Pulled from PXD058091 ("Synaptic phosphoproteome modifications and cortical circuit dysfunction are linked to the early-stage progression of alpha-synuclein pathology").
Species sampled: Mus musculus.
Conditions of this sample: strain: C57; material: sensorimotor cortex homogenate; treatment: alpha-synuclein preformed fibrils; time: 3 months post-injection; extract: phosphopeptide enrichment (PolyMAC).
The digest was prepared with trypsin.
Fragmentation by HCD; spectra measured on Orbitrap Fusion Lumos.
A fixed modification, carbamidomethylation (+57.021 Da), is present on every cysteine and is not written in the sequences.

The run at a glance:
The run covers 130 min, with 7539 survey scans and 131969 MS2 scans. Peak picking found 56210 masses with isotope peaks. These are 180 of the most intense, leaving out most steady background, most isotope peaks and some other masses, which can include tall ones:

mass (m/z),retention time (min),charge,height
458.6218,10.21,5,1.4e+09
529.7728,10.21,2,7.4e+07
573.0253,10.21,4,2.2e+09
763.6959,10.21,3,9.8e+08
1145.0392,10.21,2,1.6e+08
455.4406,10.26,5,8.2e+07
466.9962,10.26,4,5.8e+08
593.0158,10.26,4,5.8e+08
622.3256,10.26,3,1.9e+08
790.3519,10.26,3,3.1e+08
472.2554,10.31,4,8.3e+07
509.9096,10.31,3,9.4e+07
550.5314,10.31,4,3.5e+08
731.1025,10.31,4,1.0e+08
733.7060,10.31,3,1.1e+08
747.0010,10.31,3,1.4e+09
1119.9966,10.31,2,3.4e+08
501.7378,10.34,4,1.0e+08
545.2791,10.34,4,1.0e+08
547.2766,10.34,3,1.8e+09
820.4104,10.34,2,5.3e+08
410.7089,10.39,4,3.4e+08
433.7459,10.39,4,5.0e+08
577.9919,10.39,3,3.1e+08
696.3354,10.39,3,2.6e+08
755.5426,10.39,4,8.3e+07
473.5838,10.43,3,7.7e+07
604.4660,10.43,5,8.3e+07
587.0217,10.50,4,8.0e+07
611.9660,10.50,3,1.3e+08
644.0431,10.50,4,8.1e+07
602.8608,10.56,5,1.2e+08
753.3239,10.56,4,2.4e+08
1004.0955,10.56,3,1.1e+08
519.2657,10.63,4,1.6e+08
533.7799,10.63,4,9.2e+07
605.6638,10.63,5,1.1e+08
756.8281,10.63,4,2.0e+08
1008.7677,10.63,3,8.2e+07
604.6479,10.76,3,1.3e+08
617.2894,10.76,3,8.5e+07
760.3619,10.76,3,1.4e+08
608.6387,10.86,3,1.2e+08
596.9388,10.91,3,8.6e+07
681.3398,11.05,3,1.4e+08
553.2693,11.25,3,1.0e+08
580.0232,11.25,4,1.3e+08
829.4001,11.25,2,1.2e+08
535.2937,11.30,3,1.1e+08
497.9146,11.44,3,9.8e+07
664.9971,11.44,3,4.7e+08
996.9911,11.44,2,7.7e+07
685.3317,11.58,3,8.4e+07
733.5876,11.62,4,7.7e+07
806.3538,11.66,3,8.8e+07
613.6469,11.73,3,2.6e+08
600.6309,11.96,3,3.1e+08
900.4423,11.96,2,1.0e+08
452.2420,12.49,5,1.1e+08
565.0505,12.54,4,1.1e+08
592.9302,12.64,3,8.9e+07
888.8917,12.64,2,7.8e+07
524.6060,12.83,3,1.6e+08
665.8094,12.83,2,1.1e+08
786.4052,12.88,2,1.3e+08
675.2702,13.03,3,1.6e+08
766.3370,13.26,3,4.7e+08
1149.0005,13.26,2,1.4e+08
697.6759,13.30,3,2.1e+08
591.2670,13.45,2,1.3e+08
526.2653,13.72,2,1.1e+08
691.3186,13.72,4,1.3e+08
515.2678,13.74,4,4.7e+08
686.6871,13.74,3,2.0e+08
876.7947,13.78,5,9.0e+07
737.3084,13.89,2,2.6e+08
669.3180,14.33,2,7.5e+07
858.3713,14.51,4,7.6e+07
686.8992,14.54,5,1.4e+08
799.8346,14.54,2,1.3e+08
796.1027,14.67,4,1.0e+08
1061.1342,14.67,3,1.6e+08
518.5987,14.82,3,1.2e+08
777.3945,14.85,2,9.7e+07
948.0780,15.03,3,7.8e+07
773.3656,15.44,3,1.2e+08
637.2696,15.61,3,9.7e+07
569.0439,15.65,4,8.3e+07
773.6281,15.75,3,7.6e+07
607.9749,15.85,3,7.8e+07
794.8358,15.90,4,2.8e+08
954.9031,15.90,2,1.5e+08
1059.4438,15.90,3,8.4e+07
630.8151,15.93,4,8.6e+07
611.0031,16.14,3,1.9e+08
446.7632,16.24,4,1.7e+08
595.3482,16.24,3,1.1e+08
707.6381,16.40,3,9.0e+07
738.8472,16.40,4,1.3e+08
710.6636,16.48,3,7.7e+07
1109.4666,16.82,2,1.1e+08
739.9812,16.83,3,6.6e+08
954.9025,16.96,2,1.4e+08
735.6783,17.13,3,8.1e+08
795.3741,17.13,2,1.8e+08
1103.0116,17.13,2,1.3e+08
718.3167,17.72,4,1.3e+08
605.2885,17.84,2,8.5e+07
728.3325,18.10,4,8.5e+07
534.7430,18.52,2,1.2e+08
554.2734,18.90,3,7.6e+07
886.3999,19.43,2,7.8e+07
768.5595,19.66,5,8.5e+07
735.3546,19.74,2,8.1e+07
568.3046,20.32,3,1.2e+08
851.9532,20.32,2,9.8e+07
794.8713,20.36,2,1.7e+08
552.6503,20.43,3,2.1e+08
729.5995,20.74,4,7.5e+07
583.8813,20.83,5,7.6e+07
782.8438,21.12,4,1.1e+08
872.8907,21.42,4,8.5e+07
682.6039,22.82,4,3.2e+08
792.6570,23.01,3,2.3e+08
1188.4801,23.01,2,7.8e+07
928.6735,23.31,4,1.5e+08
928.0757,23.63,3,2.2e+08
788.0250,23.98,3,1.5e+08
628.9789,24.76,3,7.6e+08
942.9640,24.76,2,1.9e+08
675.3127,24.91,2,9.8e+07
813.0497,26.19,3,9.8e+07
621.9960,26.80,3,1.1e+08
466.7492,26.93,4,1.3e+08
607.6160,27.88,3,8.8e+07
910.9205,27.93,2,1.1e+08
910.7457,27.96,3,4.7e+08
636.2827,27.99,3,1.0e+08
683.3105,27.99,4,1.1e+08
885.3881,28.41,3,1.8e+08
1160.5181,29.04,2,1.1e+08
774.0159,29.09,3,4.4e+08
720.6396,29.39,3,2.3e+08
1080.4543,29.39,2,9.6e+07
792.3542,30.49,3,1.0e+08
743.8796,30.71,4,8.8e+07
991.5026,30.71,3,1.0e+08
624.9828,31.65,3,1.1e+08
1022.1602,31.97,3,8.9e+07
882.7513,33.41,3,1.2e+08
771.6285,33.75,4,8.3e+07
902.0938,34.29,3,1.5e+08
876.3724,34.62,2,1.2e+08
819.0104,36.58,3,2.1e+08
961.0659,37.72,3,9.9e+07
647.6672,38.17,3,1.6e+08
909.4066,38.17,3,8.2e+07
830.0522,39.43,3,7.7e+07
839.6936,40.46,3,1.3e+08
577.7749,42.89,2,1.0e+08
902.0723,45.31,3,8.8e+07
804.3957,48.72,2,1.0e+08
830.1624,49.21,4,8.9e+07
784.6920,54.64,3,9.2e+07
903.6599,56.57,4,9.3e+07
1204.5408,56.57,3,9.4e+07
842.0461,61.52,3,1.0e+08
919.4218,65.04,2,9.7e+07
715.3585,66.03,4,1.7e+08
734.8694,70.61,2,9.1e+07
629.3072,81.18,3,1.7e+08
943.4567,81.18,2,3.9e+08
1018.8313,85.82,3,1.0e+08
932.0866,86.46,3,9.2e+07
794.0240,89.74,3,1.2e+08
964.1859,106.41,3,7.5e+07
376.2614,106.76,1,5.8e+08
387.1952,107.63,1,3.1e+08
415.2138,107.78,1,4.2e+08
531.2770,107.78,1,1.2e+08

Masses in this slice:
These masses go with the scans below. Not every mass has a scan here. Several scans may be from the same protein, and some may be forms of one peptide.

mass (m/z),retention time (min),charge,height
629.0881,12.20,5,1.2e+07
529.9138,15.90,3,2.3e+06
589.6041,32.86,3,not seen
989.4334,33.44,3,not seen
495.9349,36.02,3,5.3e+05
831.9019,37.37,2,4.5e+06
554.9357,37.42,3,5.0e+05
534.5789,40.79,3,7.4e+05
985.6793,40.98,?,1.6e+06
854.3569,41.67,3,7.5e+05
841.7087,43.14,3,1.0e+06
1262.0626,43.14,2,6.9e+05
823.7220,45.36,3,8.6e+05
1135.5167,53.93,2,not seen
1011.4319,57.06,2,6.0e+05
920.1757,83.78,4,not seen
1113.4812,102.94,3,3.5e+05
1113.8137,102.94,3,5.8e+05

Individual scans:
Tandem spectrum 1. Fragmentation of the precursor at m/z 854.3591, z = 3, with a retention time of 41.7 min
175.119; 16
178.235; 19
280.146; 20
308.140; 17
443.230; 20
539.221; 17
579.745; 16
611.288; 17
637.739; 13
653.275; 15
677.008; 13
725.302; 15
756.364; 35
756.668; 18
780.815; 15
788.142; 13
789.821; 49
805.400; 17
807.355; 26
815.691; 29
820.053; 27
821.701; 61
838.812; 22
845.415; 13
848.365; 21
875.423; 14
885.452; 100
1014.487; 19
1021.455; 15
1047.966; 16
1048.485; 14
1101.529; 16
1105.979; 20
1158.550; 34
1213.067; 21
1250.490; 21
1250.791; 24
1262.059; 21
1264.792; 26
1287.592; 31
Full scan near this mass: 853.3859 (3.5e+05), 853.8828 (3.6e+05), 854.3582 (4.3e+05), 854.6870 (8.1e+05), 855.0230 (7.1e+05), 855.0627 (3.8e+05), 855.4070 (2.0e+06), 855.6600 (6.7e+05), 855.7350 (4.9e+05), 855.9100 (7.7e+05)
Likeliest peptide: AT[+79.9663]PEAS[+79.9663]GSGEKVEGSEPSVTYYR
ID confidence: 0.45
Competing matches: AT[+79.9663]PEASGS[+79.9663]GEKVEGSEPSVTYYR, 0.25; ATPEAS[+79.9663]GS[+79.9663]GEKVEGSEPSVTYYR, 0.15
Localization is not certain.
From: Cytochrome b5 type B (Cyb5b, Q9CQX2)
Annotation (best match): y7 = 885.45, parent-H3PO4³⁺ = 821.70, b16-H3PO4²⁺ = 789.82, y10 = 1158.55, y11 = 1287.59, b16²⁺ = 838.81, y7²⁺ = 443.23, y8 = 1014.49, b11-H3PO4²⁺ = 539.22, y9 = 1101.53, y1 = 175.12, b13-H3PO4²⁺ = 653.28, b15-H3PO4²⁺ = 725.30, b12²⁺ = 637.74

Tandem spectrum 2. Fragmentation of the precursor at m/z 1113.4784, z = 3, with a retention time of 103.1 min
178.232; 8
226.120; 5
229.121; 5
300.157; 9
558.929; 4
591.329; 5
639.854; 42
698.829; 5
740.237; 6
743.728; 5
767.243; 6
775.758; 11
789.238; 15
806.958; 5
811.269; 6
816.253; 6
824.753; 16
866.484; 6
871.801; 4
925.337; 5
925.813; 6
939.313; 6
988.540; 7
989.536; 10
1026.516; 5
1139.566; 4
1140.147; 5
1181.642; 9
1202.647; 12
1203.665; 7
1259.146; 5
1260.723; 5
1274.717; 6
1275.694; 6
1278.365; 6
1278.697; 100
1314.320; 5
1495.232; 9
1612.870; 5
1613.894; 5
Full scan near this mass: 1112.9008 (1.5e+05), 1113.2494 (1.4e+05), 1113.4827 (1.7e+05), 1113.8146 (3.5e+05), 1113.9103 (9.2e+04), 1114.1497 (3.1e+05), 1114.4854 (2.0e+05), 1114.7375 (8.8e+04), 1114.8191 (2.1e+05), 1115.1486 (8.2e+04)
Likeliest peptide: YDPDS[+79.9663]GHDS[+79.9663]GAEDAAVEALPPFAFLTIGMGK
ID confidence: 0.60
Competing matches: anything else, 0.40
From: Tripartite motif-containing protein 46 (Trim46, Q7TNM2), if the peptide is right
Annotation: y12 = 1278.70, y12²⁺ = 639.85, b15²⁺ = 824.75, b14²⁺ = 789.24, b15-H3PO4²⁺ = 775.76, y11 = 1181.64, internal AVE = 300.16, y8 = 866.48, b14-H3PO4²⁺ = 740.24, y11²⁺ = 591.33, internal VE = 229.12, b18-H3PO4²⁺ = 925.34

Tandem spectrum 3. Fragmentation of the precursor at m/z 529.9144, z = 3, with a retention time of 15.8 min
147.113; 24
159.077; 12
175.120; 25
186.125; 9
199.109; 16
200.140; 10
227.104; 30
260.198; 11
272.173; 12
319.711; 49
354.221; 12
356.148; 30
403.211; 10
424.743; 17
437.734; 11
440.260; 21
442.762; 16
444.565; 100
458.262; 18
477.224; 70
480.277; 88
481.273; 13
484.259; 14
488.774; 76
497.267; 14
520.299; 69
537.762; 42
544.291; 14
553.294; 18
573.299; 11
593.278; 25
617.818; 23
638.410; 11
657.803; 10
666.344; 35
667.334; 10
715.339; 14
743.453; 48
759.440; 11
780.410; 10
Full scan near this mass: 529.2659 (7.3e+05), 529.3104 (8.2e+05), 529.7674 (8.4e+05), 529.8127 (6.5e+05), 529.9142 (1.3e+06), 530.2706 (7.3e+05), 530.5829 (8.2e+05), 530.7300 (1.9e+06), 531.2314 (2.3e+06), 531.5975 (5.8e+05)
Likeliest peptide: ASPEEPGDS[+79.9663]PPLRR
ID confidence: 0.99
From: Sterol regulatory element-binding protein cleavage-activating protein (Scap, Q6GQT6)
Annotation: y9-H3PO4²⁺ = 488.77, y12³⁺ = 477.22, y5²⁺ = 319.71, y9²⁺ = 537.76, y12-H3PO4²⁺ = 666.34, internal PEE = 356.15, y10-H2O²⁺ = 593.28, y1 = 175.12, y11-H3PO4²⁺ = 617.82, y10-H3PO4²⁺ = 553.29, y12²⁺ = 715.34, y6-H3PO4²⁺ = 354.22, b2 = 159.08, y5 = 638.41, y6²⁺ = 403.21, y11-H2O²⁺ = 657.80

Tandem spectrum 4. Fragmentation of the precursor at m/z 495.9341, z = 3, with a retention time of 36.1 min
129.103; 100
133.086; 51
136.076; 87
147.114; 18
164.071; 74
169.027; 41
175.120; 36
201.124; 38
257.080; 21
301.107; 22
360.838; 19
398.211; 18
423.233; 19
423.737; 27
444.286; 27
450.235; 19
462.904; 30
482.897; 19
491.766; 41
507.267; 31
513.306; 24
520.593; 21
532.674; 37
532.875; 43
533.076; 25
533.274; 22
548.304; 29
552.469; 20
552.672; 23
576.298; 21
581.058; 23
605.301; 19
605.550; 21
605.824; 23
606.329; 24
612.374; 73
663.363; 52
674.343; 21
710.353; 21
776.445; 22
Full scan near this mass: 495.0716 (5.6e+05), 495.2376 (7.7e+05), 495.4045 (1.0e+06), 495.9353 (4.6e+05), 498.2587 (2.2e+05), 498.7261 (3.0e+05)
Likeliest peptide: LNHVAAGLVS[+79.9663]PSLK
ID confidence: 0.85
Competing matches: anything else, 0.15
From: Serine and arginine-rich splicing factor 11 (Srsf11, E9Q6E5)
Annotation: y1-H2O = 129.10, y6-H3PO4 = 612.37, b7 = 663.36, y4 = 444.29, y5-H3PO4 = 513.31, b8 = 776.45, y6 = 710.35, y1 = 147.11

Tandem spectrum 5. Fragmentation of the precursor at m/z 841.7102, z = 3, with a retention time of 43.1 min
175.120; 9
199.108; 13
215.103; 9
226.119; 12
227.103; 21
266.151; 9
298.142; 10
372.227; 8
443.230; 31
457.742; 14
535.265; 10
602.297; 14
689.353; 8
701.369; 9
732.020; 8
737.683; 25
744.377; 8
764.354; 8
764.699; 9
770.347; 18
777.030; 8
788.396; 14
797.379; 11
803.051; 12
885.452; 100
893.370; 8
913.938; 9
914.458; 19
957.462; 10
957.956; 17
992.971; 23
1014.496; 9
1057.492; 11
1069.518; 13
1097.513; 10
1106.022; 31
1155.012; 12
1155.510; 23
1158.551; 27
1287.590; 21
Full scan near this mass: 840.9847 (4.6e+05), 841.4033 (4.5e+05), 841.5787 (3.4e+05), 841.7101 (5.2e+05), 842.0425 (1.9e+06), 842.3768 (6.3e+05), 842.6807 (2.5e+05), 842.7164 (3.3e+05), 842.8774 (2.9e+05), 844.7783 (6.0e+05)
Likeliest peptide: [+42.0106]-ATPEASGS[+79.9663]GEKVEGSEPSVTYYR
ID confidence: 0.90
Competing matches: [+42.0106]-ATPEAS[+79.9663]GSGEKVEGSEPSVTYYR, 0.05
Localization is not certain.
From: Cytochrome b5 type B (Cyb5b, Q9CQX2)
Annotation (best match): y7 = 885.45, y21-H3PO4²⁺ = 1106.02, y7²⁺ = 443.23, y10 = 1158.55, y21²⁺ iso1 = 1155.51, y19-H3PO4²⁺ = 992.97, internal PE = 227.10, y11 = 1287.59, y18-H3PO4²⁺ iso1 = 957.96, y4 = 602.30, y6 = 788.40, internal TP = 199.11, y21²⁺ = 1155.01, y20-H3PO4²⁺ = 1057.49, internal PEA = 298.14, y18-H3PO4²⁺ = 957.46, y5 = 701.37, y17-H3PO4²⁺ = 913.94, y8 = 1014.50, b2 = 215.10, y1 = 175.12

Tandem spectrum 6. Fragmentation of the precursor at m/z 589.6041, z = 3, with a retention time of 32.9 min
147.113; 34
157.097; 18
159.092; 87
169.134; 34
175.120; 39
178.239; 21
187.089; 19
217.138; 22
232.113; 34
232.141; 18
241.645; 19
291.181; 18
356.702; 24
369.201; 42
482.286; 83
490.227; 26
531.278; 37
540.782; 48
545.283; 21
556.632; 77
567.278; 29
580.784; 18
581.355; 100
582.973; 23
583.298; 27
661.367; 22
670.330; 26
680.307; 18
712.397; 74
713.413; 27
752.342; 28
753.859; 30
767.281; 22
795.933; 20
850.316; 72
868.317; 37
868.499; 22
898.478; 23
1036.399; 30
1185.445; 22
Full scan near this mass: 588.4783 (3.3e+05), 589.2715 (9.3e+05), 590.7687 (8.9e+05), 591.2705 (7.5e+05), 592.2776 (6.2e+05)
Likeliest peptide: RNS[+79.9663]AEETWMVIHGR via the M+1 peak
ID confidence: 0.95
From: Cytochrome b5 type B (Cyb5b, Q9CQX2)
Annotation: y5 = 581.36, immonium W = 159.09, y4 = 482.29, y6 = 712.40, b7-H2O = 850.32, y3 = 369.20, y1 = 175.12, b7 = 868.32, b8-H2O = 1036.40, y6²⁺ = 356.70, y7 = 898.48, b6 = 767.28, b9 = 1185.45, y4²⁺ = 241.65, y5²⁺ = 291.18, y2 = 232.14

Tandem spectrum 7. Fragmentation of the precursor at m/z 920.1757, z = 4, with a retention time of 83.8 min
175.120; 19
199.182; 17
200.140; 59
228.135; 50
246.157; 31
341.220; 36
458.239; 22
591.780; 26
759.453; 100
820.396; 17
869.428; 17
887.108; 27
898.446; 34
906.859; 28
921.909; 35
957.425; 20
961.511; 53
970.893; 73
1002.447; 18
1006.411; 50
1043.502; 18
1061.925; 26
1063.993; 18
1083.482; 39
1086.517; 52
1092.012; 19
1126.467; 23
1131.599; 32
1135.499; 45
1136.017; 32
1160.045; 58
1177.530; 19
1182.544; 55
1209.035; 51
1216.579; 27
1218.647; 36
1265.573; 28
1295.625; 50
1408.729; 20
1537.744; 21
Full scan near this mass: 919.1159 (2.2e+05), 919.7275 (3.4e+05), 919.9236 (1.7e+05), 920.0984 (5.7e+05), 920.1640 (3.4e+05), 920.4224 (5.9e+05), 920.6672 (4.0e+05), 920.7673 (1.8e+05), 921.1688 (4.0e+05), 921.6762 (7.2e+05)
Likeliest peptide: FLSEHPGGEEVLLEQAGADATESFEDVGHS[+79.9663]PDAR via the M+1 peak
ID confidence: 0.70
Competing matches: FLSEHPGGEEVLLEQAGADATES[+79.9663]FEDVGHSPDAR via the M+1 peak, 0.10; FLSEHPGGEEVLLEQAGADAT[+79.9663]ESFEDVGHSPDAR via the M+1 peak, 0.10
Localization is not certain.
From: Cytochrome b5 type B (Cyb5b, Q9CQX2)
Annotation (best match): y18²⁺ = 970.89, b11 = 1182.54, y19²⁺ = 1006.41, b12 = 1295.63, b10 = 1083.48, y18-H3PO4²⁺ = 921.91, y2 = 246.16, y16²⁺ = 906.86, y20-NH3²⁺ = 1061.93, b11²⁺ = 591.78, y4 = 458.24, b14 = 1537.74, y19-H3PO4²⁺ = 957.43, b13 = 1408.73, y1 = 175.12

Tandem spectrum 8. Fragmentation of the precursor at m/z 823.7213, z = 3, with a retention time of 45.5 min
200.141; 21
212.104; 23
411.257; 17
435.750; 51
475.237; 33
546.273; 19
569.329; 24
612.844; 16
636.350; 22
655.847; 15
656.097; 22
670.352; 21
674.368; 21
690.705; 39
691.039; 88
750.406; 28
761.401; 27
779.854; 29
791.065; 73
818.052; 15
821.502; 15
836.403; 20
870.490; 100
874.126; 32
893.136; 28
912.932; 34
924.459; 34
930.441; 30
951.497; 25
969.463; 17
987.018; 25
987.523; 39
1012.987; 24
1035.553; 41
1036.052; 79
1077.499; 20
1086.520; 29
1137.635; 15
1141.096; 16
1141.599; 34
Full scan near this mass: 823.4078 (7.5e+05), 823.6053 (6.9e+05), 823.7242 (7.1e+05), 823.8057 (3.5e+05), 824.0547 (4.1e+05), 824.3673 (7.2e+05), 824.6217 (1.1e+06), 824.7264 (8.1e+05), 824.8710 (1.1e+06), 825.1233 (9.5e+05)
Likeliest peptide: AKFSIGS[+79.9663]DEDDSPGLPVKAPCAK
ID confidence: 0.80
Competing matches: AKFSIGSDEDDS[+79.9663]PGLPVKAPCAK, 0.10; AKFS[+79.9663]IGSDEDDSPGLPVKAPCAK, 0.05
Localization is not certain.
From: Anion exchange protein 3 (Slc4a3, P16283)
Annotation (best match): y8 = 870.49, parent-H3PO4³⁺ = 791.07, y8²⁺ = 435.75, y18-H3PO4²⁺ = 912.93, y4 = 475.24, y21-H3PO4²⁺ = 1086.52, y11²⁺ = 569.33, y20-H3PO4²⁺ = 1012.99, y13²⁺ = 670.35, b2 = 200.14, y6 = 674.37, y5 = 546.27, y19-H3PO4²⁺ = 969.46, y12²⁺ = 612.84, parent-NH3³⁺ = 818.05

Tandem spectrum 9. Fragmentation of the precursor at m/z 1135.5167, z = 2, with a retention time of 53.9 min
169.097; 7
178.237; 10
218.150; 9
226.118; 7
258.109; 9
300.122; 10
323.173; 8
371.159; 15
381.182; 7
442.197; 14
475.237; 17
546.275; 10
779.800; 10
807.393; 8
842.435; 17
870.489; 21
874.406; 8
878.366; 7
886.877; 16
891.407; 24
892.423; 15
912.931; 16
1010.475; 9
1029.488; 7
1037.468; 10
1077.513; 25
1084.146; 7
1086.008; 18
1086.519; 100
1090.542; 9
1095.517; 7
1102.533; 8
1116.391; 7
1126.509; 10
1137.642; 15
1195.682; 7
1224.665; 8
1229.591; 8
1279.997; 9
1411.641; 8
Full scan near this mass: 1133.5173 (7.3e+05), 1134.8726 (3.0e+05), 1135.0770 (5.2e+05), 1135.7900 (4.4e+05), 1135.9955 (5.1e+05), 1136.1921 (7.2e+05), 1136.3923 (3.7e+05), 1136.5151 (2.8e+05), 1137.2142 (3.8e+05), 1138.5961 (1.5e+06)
Likeliest peptide: FSIGS[+79.9663]DEDDSPGLPVKAPCAK
ID confidence: 0.50
Competing matches: FSIGSDEDDS[+79.9663]PGLPVKAPCAK, 0.30; FS[+79.9663]IGSDEDDSPGLPVKAPCAK, 0.05
Localization is not certain.
From: Anion exchange protein 3 (Slc4a3, P16283)
Annotation (best match): parent-H3PO4²⁺ = 1086.52, y8 = 870.49, y4 = 475.24, y18-H3PO4²⁺ = 912.93, y11 = 1137.64, y5 = 546.28, parent-H2O²⁺ = 1126.51, internal DSP = 300.12, y2 = 218.15, y12 = 1224.67

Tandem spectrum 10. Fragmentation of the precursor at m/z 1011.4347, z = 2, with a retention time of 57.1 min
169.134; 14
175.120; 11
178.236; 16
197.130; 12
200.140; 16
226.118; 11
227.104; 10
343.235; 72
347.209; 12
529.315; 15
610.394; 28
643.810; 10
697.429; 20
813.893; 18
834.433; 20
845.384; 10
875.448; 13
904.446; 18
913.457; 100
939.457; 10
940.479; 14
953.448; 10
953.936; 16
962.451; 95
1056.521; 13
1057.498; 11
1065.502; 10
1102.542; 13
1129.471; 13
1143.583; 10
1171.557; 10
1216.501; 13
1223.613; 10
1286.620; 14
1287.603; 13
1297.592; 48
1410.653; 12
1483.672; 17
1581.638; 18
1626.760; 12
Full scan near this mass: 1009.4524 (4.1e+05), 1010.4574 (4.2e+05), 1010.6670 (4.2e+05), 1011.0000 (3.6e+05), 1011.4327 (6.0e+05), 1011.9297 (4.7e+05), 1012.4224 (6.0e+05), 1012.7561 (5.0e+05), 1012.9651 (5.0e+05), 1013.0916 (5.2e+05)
Likeliest peptide: AKFS[+79.9663]IGS[+79.9663]DEDDSPGLPVK
ID confidence: 0.99
From: Anion exchange protein 3 (Slc4a3, P16283)
Annotation: parent-H3PO4²⁺ = 962.45, y3 = 343.24, y13-H3PO4 = 1297.59, y6 = 610.39, y7 = 697.43, b2 = 200.14, b5-H3PO4 = 529.32, internal PV-CO = 169.13, y10 = 1056.52, b3 = 347.21, internal PV = 197.13, y11 = 1171.56

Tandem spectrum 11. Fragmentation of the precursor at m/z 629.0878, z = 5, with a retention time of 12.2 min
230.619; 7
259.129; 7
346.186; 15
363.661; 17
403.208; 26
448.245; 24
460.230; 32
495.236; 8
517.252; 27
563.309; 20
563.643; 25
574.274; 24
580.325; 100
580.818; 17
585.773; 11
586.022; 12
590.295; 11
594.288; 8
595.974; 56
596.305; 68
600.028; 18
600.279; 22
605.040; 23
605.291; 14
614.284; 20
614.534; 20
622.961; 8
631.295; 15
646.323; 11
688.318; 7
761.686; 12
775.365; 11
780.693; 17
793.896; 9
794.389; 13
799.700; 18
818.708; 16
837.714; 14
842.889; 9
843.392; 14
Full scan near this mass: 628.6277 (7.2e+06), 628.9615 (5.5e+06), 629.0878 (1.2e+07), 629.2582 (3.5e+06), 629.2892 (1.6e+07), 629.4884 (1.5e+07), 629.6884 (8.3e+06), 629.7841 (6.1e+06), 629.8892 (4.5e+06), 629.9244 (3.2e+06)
Likeliest peptide: RAHT[+79.9663]PTPGIYMGRPTHSGGGGGGGGGGGGGGGGGGR
ID confidence: 0.45
Competing matches: RAHTPT[+79.9663]PGIYMGRPTHSGGGGGGGGGGGGGGGGGGR, 0.30; RAHTPTPGIYMGRPTHS[+79.9663]GGGGGGGGGGGGGGGGGGR, 0.10; anything else, 0.15
Localization is not certain.
From: Transformer-2 protein homolog alpha (Tra2a, E9QP00)
Annotation (best match): y6 = 460.23, y7 = 517.25, y5 = 403.21, y8 = 574.27, b4-H3PO4 = 448.25, b25³⁺ = 799.70, b24³⁺ = 780.69, b6-H2O²⁺ = 363.66, b26³⁺ = 818.71, y4 = 346.19, y9 = 631.30, b27³⁺ = 837.71, b23³⁺ = 761.69, y7²⁺ = 259.13, y10 = 688.32, y6²⁺ = 230.62

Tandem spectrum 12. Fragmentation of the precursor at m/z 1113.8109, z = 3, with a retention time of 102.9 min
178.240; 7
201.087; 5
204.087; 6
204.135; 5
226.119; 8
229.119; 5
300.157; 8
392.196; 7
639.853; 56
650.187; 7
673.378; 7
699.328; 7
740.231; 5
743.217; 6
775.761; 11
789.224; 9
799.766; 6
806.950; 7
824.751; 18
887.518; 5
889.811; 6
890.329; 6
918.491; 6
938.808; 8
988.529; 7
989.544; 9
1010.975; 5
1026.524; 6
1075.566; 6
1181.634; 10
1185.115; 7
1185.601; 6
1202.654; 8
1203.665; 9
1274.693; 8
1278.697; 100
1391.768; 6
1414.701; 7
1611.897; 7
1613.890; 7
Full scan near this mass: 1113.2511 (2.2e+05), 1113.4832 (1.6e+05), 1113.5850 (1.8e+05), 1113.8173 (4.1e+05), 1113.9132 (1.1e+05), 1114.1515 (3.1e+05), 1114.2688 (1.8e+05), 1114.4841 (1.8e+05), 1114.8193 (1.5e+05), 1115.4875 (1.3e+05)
Likeliest peptide: YDPDS[+79.9663]GHDS[+79.9663]GAEDAAVEALPPFAFLTIGMGK via the M+1 peak
ID confidence: 0.85
Competing matches: anything else, 0.15
From: Tripartite motif-containing protein 46 (Trim46, Q7TNM2)
Annotation: y12 = 1278.70, y12²⁺ = 639.85, b15²⁺ = 824.75, b15-H3PO4²⁺ = 775.76, y11 = 1181.63, b14²⁺ = 789.22, internal AVE = 300.16, b17²⁺ = 938.81, internal PPFAFL = 673.38, y4 = 392.20, b17-H3PO4²⁺ = 889.81, y13 = 1391.77, internal AE = 201.09, internal VE = 229.12, y2 = 204.14, b14-H3PO4²⁺ = 740.23

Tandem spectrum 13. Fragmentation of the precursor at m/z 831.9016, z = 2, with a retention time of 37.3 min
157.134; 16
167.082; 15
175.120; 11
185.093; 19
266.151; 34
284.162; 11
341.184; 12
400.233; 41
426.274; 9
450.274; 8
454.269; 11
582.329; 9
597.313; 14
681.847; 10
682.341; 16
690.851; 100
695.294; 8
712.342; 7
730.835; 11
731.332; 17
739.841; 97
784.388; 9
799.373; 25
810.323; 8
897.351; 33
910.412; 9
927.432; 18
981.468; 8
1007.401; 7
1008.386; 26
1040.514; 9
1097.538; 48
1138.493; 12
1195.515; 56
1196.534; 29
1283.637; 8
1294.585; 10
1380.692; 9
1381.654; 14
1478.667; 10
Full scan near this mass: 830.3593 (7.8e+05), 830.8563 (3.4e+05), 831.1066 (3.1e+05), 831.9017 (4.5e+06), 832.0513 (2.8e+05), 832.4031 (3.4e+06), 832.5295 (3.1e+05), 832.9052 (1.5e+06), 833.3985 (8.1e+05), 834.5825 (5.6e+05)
Likeliest peptide: ALPSVGLQSDQS[+79.9663]PQR
ID confidence: 0.99
From: Anion exchange protein 3 (Slc4a3, P16283)
Annotation: y13-H3PO4²⁺ = 690.85, y13²⁺ = 739.84, y10 = 1195.52, y10-H3PO4 = 1097.54, y3 = 400.23, internal PSV-H2O = 266.15, y7 = 897.35, y8-NH3 = 1008.39, y7-H3PO4 = 799.37, internal PS = 185.09, y8-H3PO4 = 927.43, y13-NH3²⁺ = 731.33, a2 = 157.13, internal PS-H2O = 167.08, y5-H3PO4 = 597.31, y9 = 1138.49, internal PSVG = 341.18, y1 = 175.12, internal PSVGL = 454.27, y13-H2O²⁺ = 730.84, internal PSV = 284.16, y11 = 1294.59, y13 = 1478.67, y9-H3PO4 = 1040.51, y13-H3PO4 = 1380.69, internal PSVGLQ = 582.33, y12-H3PO4 = 1283.64, y6 = 810.32, y5 = 695.29, b5-H2O = 450.27, y8-H2O = 1007.40, y6-H3PO4 = 712.34

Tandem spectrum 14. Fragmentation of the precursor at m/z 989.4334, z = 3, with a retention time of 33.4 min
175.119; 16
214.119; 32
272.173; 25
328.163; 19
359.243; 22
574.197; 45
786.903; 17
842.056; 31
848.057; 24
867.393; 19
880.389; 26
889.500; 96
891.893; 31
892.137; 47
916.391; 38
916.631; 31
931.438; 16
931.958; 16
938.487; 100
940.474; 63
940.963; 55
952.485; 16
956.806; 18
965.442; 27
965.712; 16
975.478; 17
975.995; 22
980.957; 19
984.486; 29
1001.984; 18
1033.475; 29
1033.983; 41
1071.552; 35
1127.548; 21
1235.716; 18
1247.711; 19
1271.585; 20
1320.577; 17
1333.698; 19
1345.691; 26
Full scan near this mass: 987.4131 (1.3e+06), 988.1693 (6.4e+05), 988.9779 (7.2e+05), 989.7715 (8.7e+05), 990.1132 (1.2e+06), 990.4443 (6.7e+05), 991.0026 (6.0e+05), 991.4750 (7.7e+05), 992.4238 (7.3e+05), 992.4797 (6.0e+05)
Likeliest peptide: VNNPGGCSDPQTS[+79.9663]PEM[+15.9949]KPHSYLDAIR
ID confidence: 0.75
Competing matches: VNNPGGCSDPQT[+79.9663]SPEM[+15.9949]KPHSYLDAIR, 0.10
Localization is not certain.
From: E3 ubiquitin-protein ligase makorin-2 (Mkrn2, Q9ERV1)
Annotation (best match): y17²⁺ iso1 = 1033.98, y9 = 1071.55, b2 = 214.12, y17²⁺ = 1033.48, y17-H3PO4²⁺ = 984.49, y23³⁺ = 880.39, y3 = 359.24, b3 = 328.16, y13²⁺ = 786.90, y1 = 175.12

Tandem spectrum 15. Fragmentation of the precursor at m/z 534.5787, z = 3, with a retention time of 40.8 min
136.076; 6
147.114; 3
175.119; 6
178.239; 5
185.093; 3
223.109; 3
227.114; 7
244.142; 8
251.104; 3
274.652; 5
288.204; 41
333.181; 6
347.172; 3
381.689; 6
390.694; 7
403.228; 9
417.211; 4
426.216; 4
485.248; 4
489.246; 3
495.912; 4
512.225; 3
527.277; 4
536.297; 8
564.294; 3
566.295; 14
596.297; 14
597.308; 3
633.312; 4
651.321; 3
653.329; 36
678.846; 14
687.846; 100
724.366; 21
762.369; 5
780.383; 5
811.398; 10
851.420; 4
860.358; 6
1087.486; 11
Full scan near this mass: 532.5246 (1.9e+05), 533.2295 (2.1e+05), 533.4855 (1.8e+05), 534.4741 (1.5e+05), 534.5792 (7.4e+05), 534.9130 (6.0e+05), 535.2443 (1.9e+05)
Likeliest peptide: SRPWS[+79.9663]PSASYDLR
ID confidence: 0.99
From: Anion exchange protein 3 (Slc4a3, P16283)
Annotation: y2 = 288.20, y5 = 653.33, y6 = 724.37, b5-H3PO4 = 596.30, y4 = 566.30, y7 = 811.40, y3 = 403.23, b2 = 244.14, b2-NH3 = 227.11, b7-H3PO4²⁺ = 390.69, immonium Y = 136.08, y1 = 175.12, b7-H3PO4 = 780.38, b4 = 527.28, b8-H3PO4 = 851.42, b8-H3PO4²⁺ = 426.22, internal PS = 185.09, internal SY = 251.10, internal SY-CO = 223.11

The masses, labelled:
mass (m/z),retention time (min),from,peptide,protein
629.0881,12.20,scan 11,RAHT[+79.9663]PTPGIYMGRPTHSGGGGGGGGGGGGGGGGGGR (site uncertain),Tra2a
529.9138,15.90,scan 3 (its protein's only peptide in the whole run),ASPEEPGDS[+79.9663]PPLRR,Scap (rests on one peptide)
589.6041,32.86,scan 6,RNS[+79.9663]AEETWMVIHGR via the M+1 peak,Cyb5b
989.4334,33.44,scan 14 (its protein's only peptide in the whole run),VNNPGGCSDPQTS[+79.9663]PEM[+15.9949]KPHSYLDAIR (site uncertain),Mkrn2 (rests on one peptide)
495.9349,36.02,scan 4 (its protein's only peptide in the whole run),LNHVAAGLVS[+79.9663]PSLK,Srsf11 (rests on one peptide)
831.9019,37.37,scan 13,ALPSVGLQSDQS[+79.9663]PQR,Slc4a3
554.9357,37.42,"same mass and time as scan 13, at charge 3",ALPSVGLQSDQS[+79.9663]PQR,Slc4a3
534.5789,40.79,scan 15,SRPWS[+79.9663]PSASYDLR,Slc4a3
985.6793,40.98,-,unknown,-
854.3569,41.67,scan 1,AT[+79.9663]PEAS[+79.9663]GSGEKVEGSEPSVTYYR (site uncertain),Cyb5b
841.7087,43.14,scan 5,[+42.0106]-ATPEASGS[+79.9663]GEKVEGSEPSVTYYR (site uncertain),Cyb5b
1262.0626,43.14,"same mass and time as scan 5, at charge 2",[+42.0106]-ATPEASGS[+79.9663]GEKVEGSEPSVTYYR (site uncertain),Cyb5b
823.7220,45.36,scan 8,AKFSIGS[+79.9663]DEDDSPGLPVKAPCAK (site uncertain),Slc4a3
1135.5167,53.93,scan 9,FSIGS[+79.9663]DEDDSPGLPVKAPCAK (site uncertain),Slc4a3
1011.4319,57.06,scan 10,AKFS[+79.9663]IGS[+79.9663]DEDDSPGLPVK,Slc4a3
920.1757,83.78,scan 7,FLSEHPGGEEVLLEQAGADATESFEDVGHS[+79.9663]PDAR via the M+1 peak (site uncertain),Cyb5b
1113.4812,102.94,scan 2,YDPDS[+79.9663]GHDS[+79.9663]GAEDAAVEALPPFAFLTIGMGK (uncertain),"Trim46, if the peptide is right"
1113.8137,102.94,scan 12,YDPDS[+79.9663]GHDS[+79.9663]GAEDAAVEALPPFAFLTIGMGK via the M+1 peak,Trim46

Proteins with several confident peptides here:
- Scans 1, 5, 6 and 7: 3 peptides of Cytochrome b5 type B (Cyb5b, Q9CQX2). These scans cover residues 2-24, 31-44 and 51-84 of its 146 residues.
- Scans 8, 9, 10, 13 and 15: 5 peptides of Anion exchange protein 3 (Slc4a3, P16283). These scans cover residues 164-201 and 220-232 of its 1227 residues.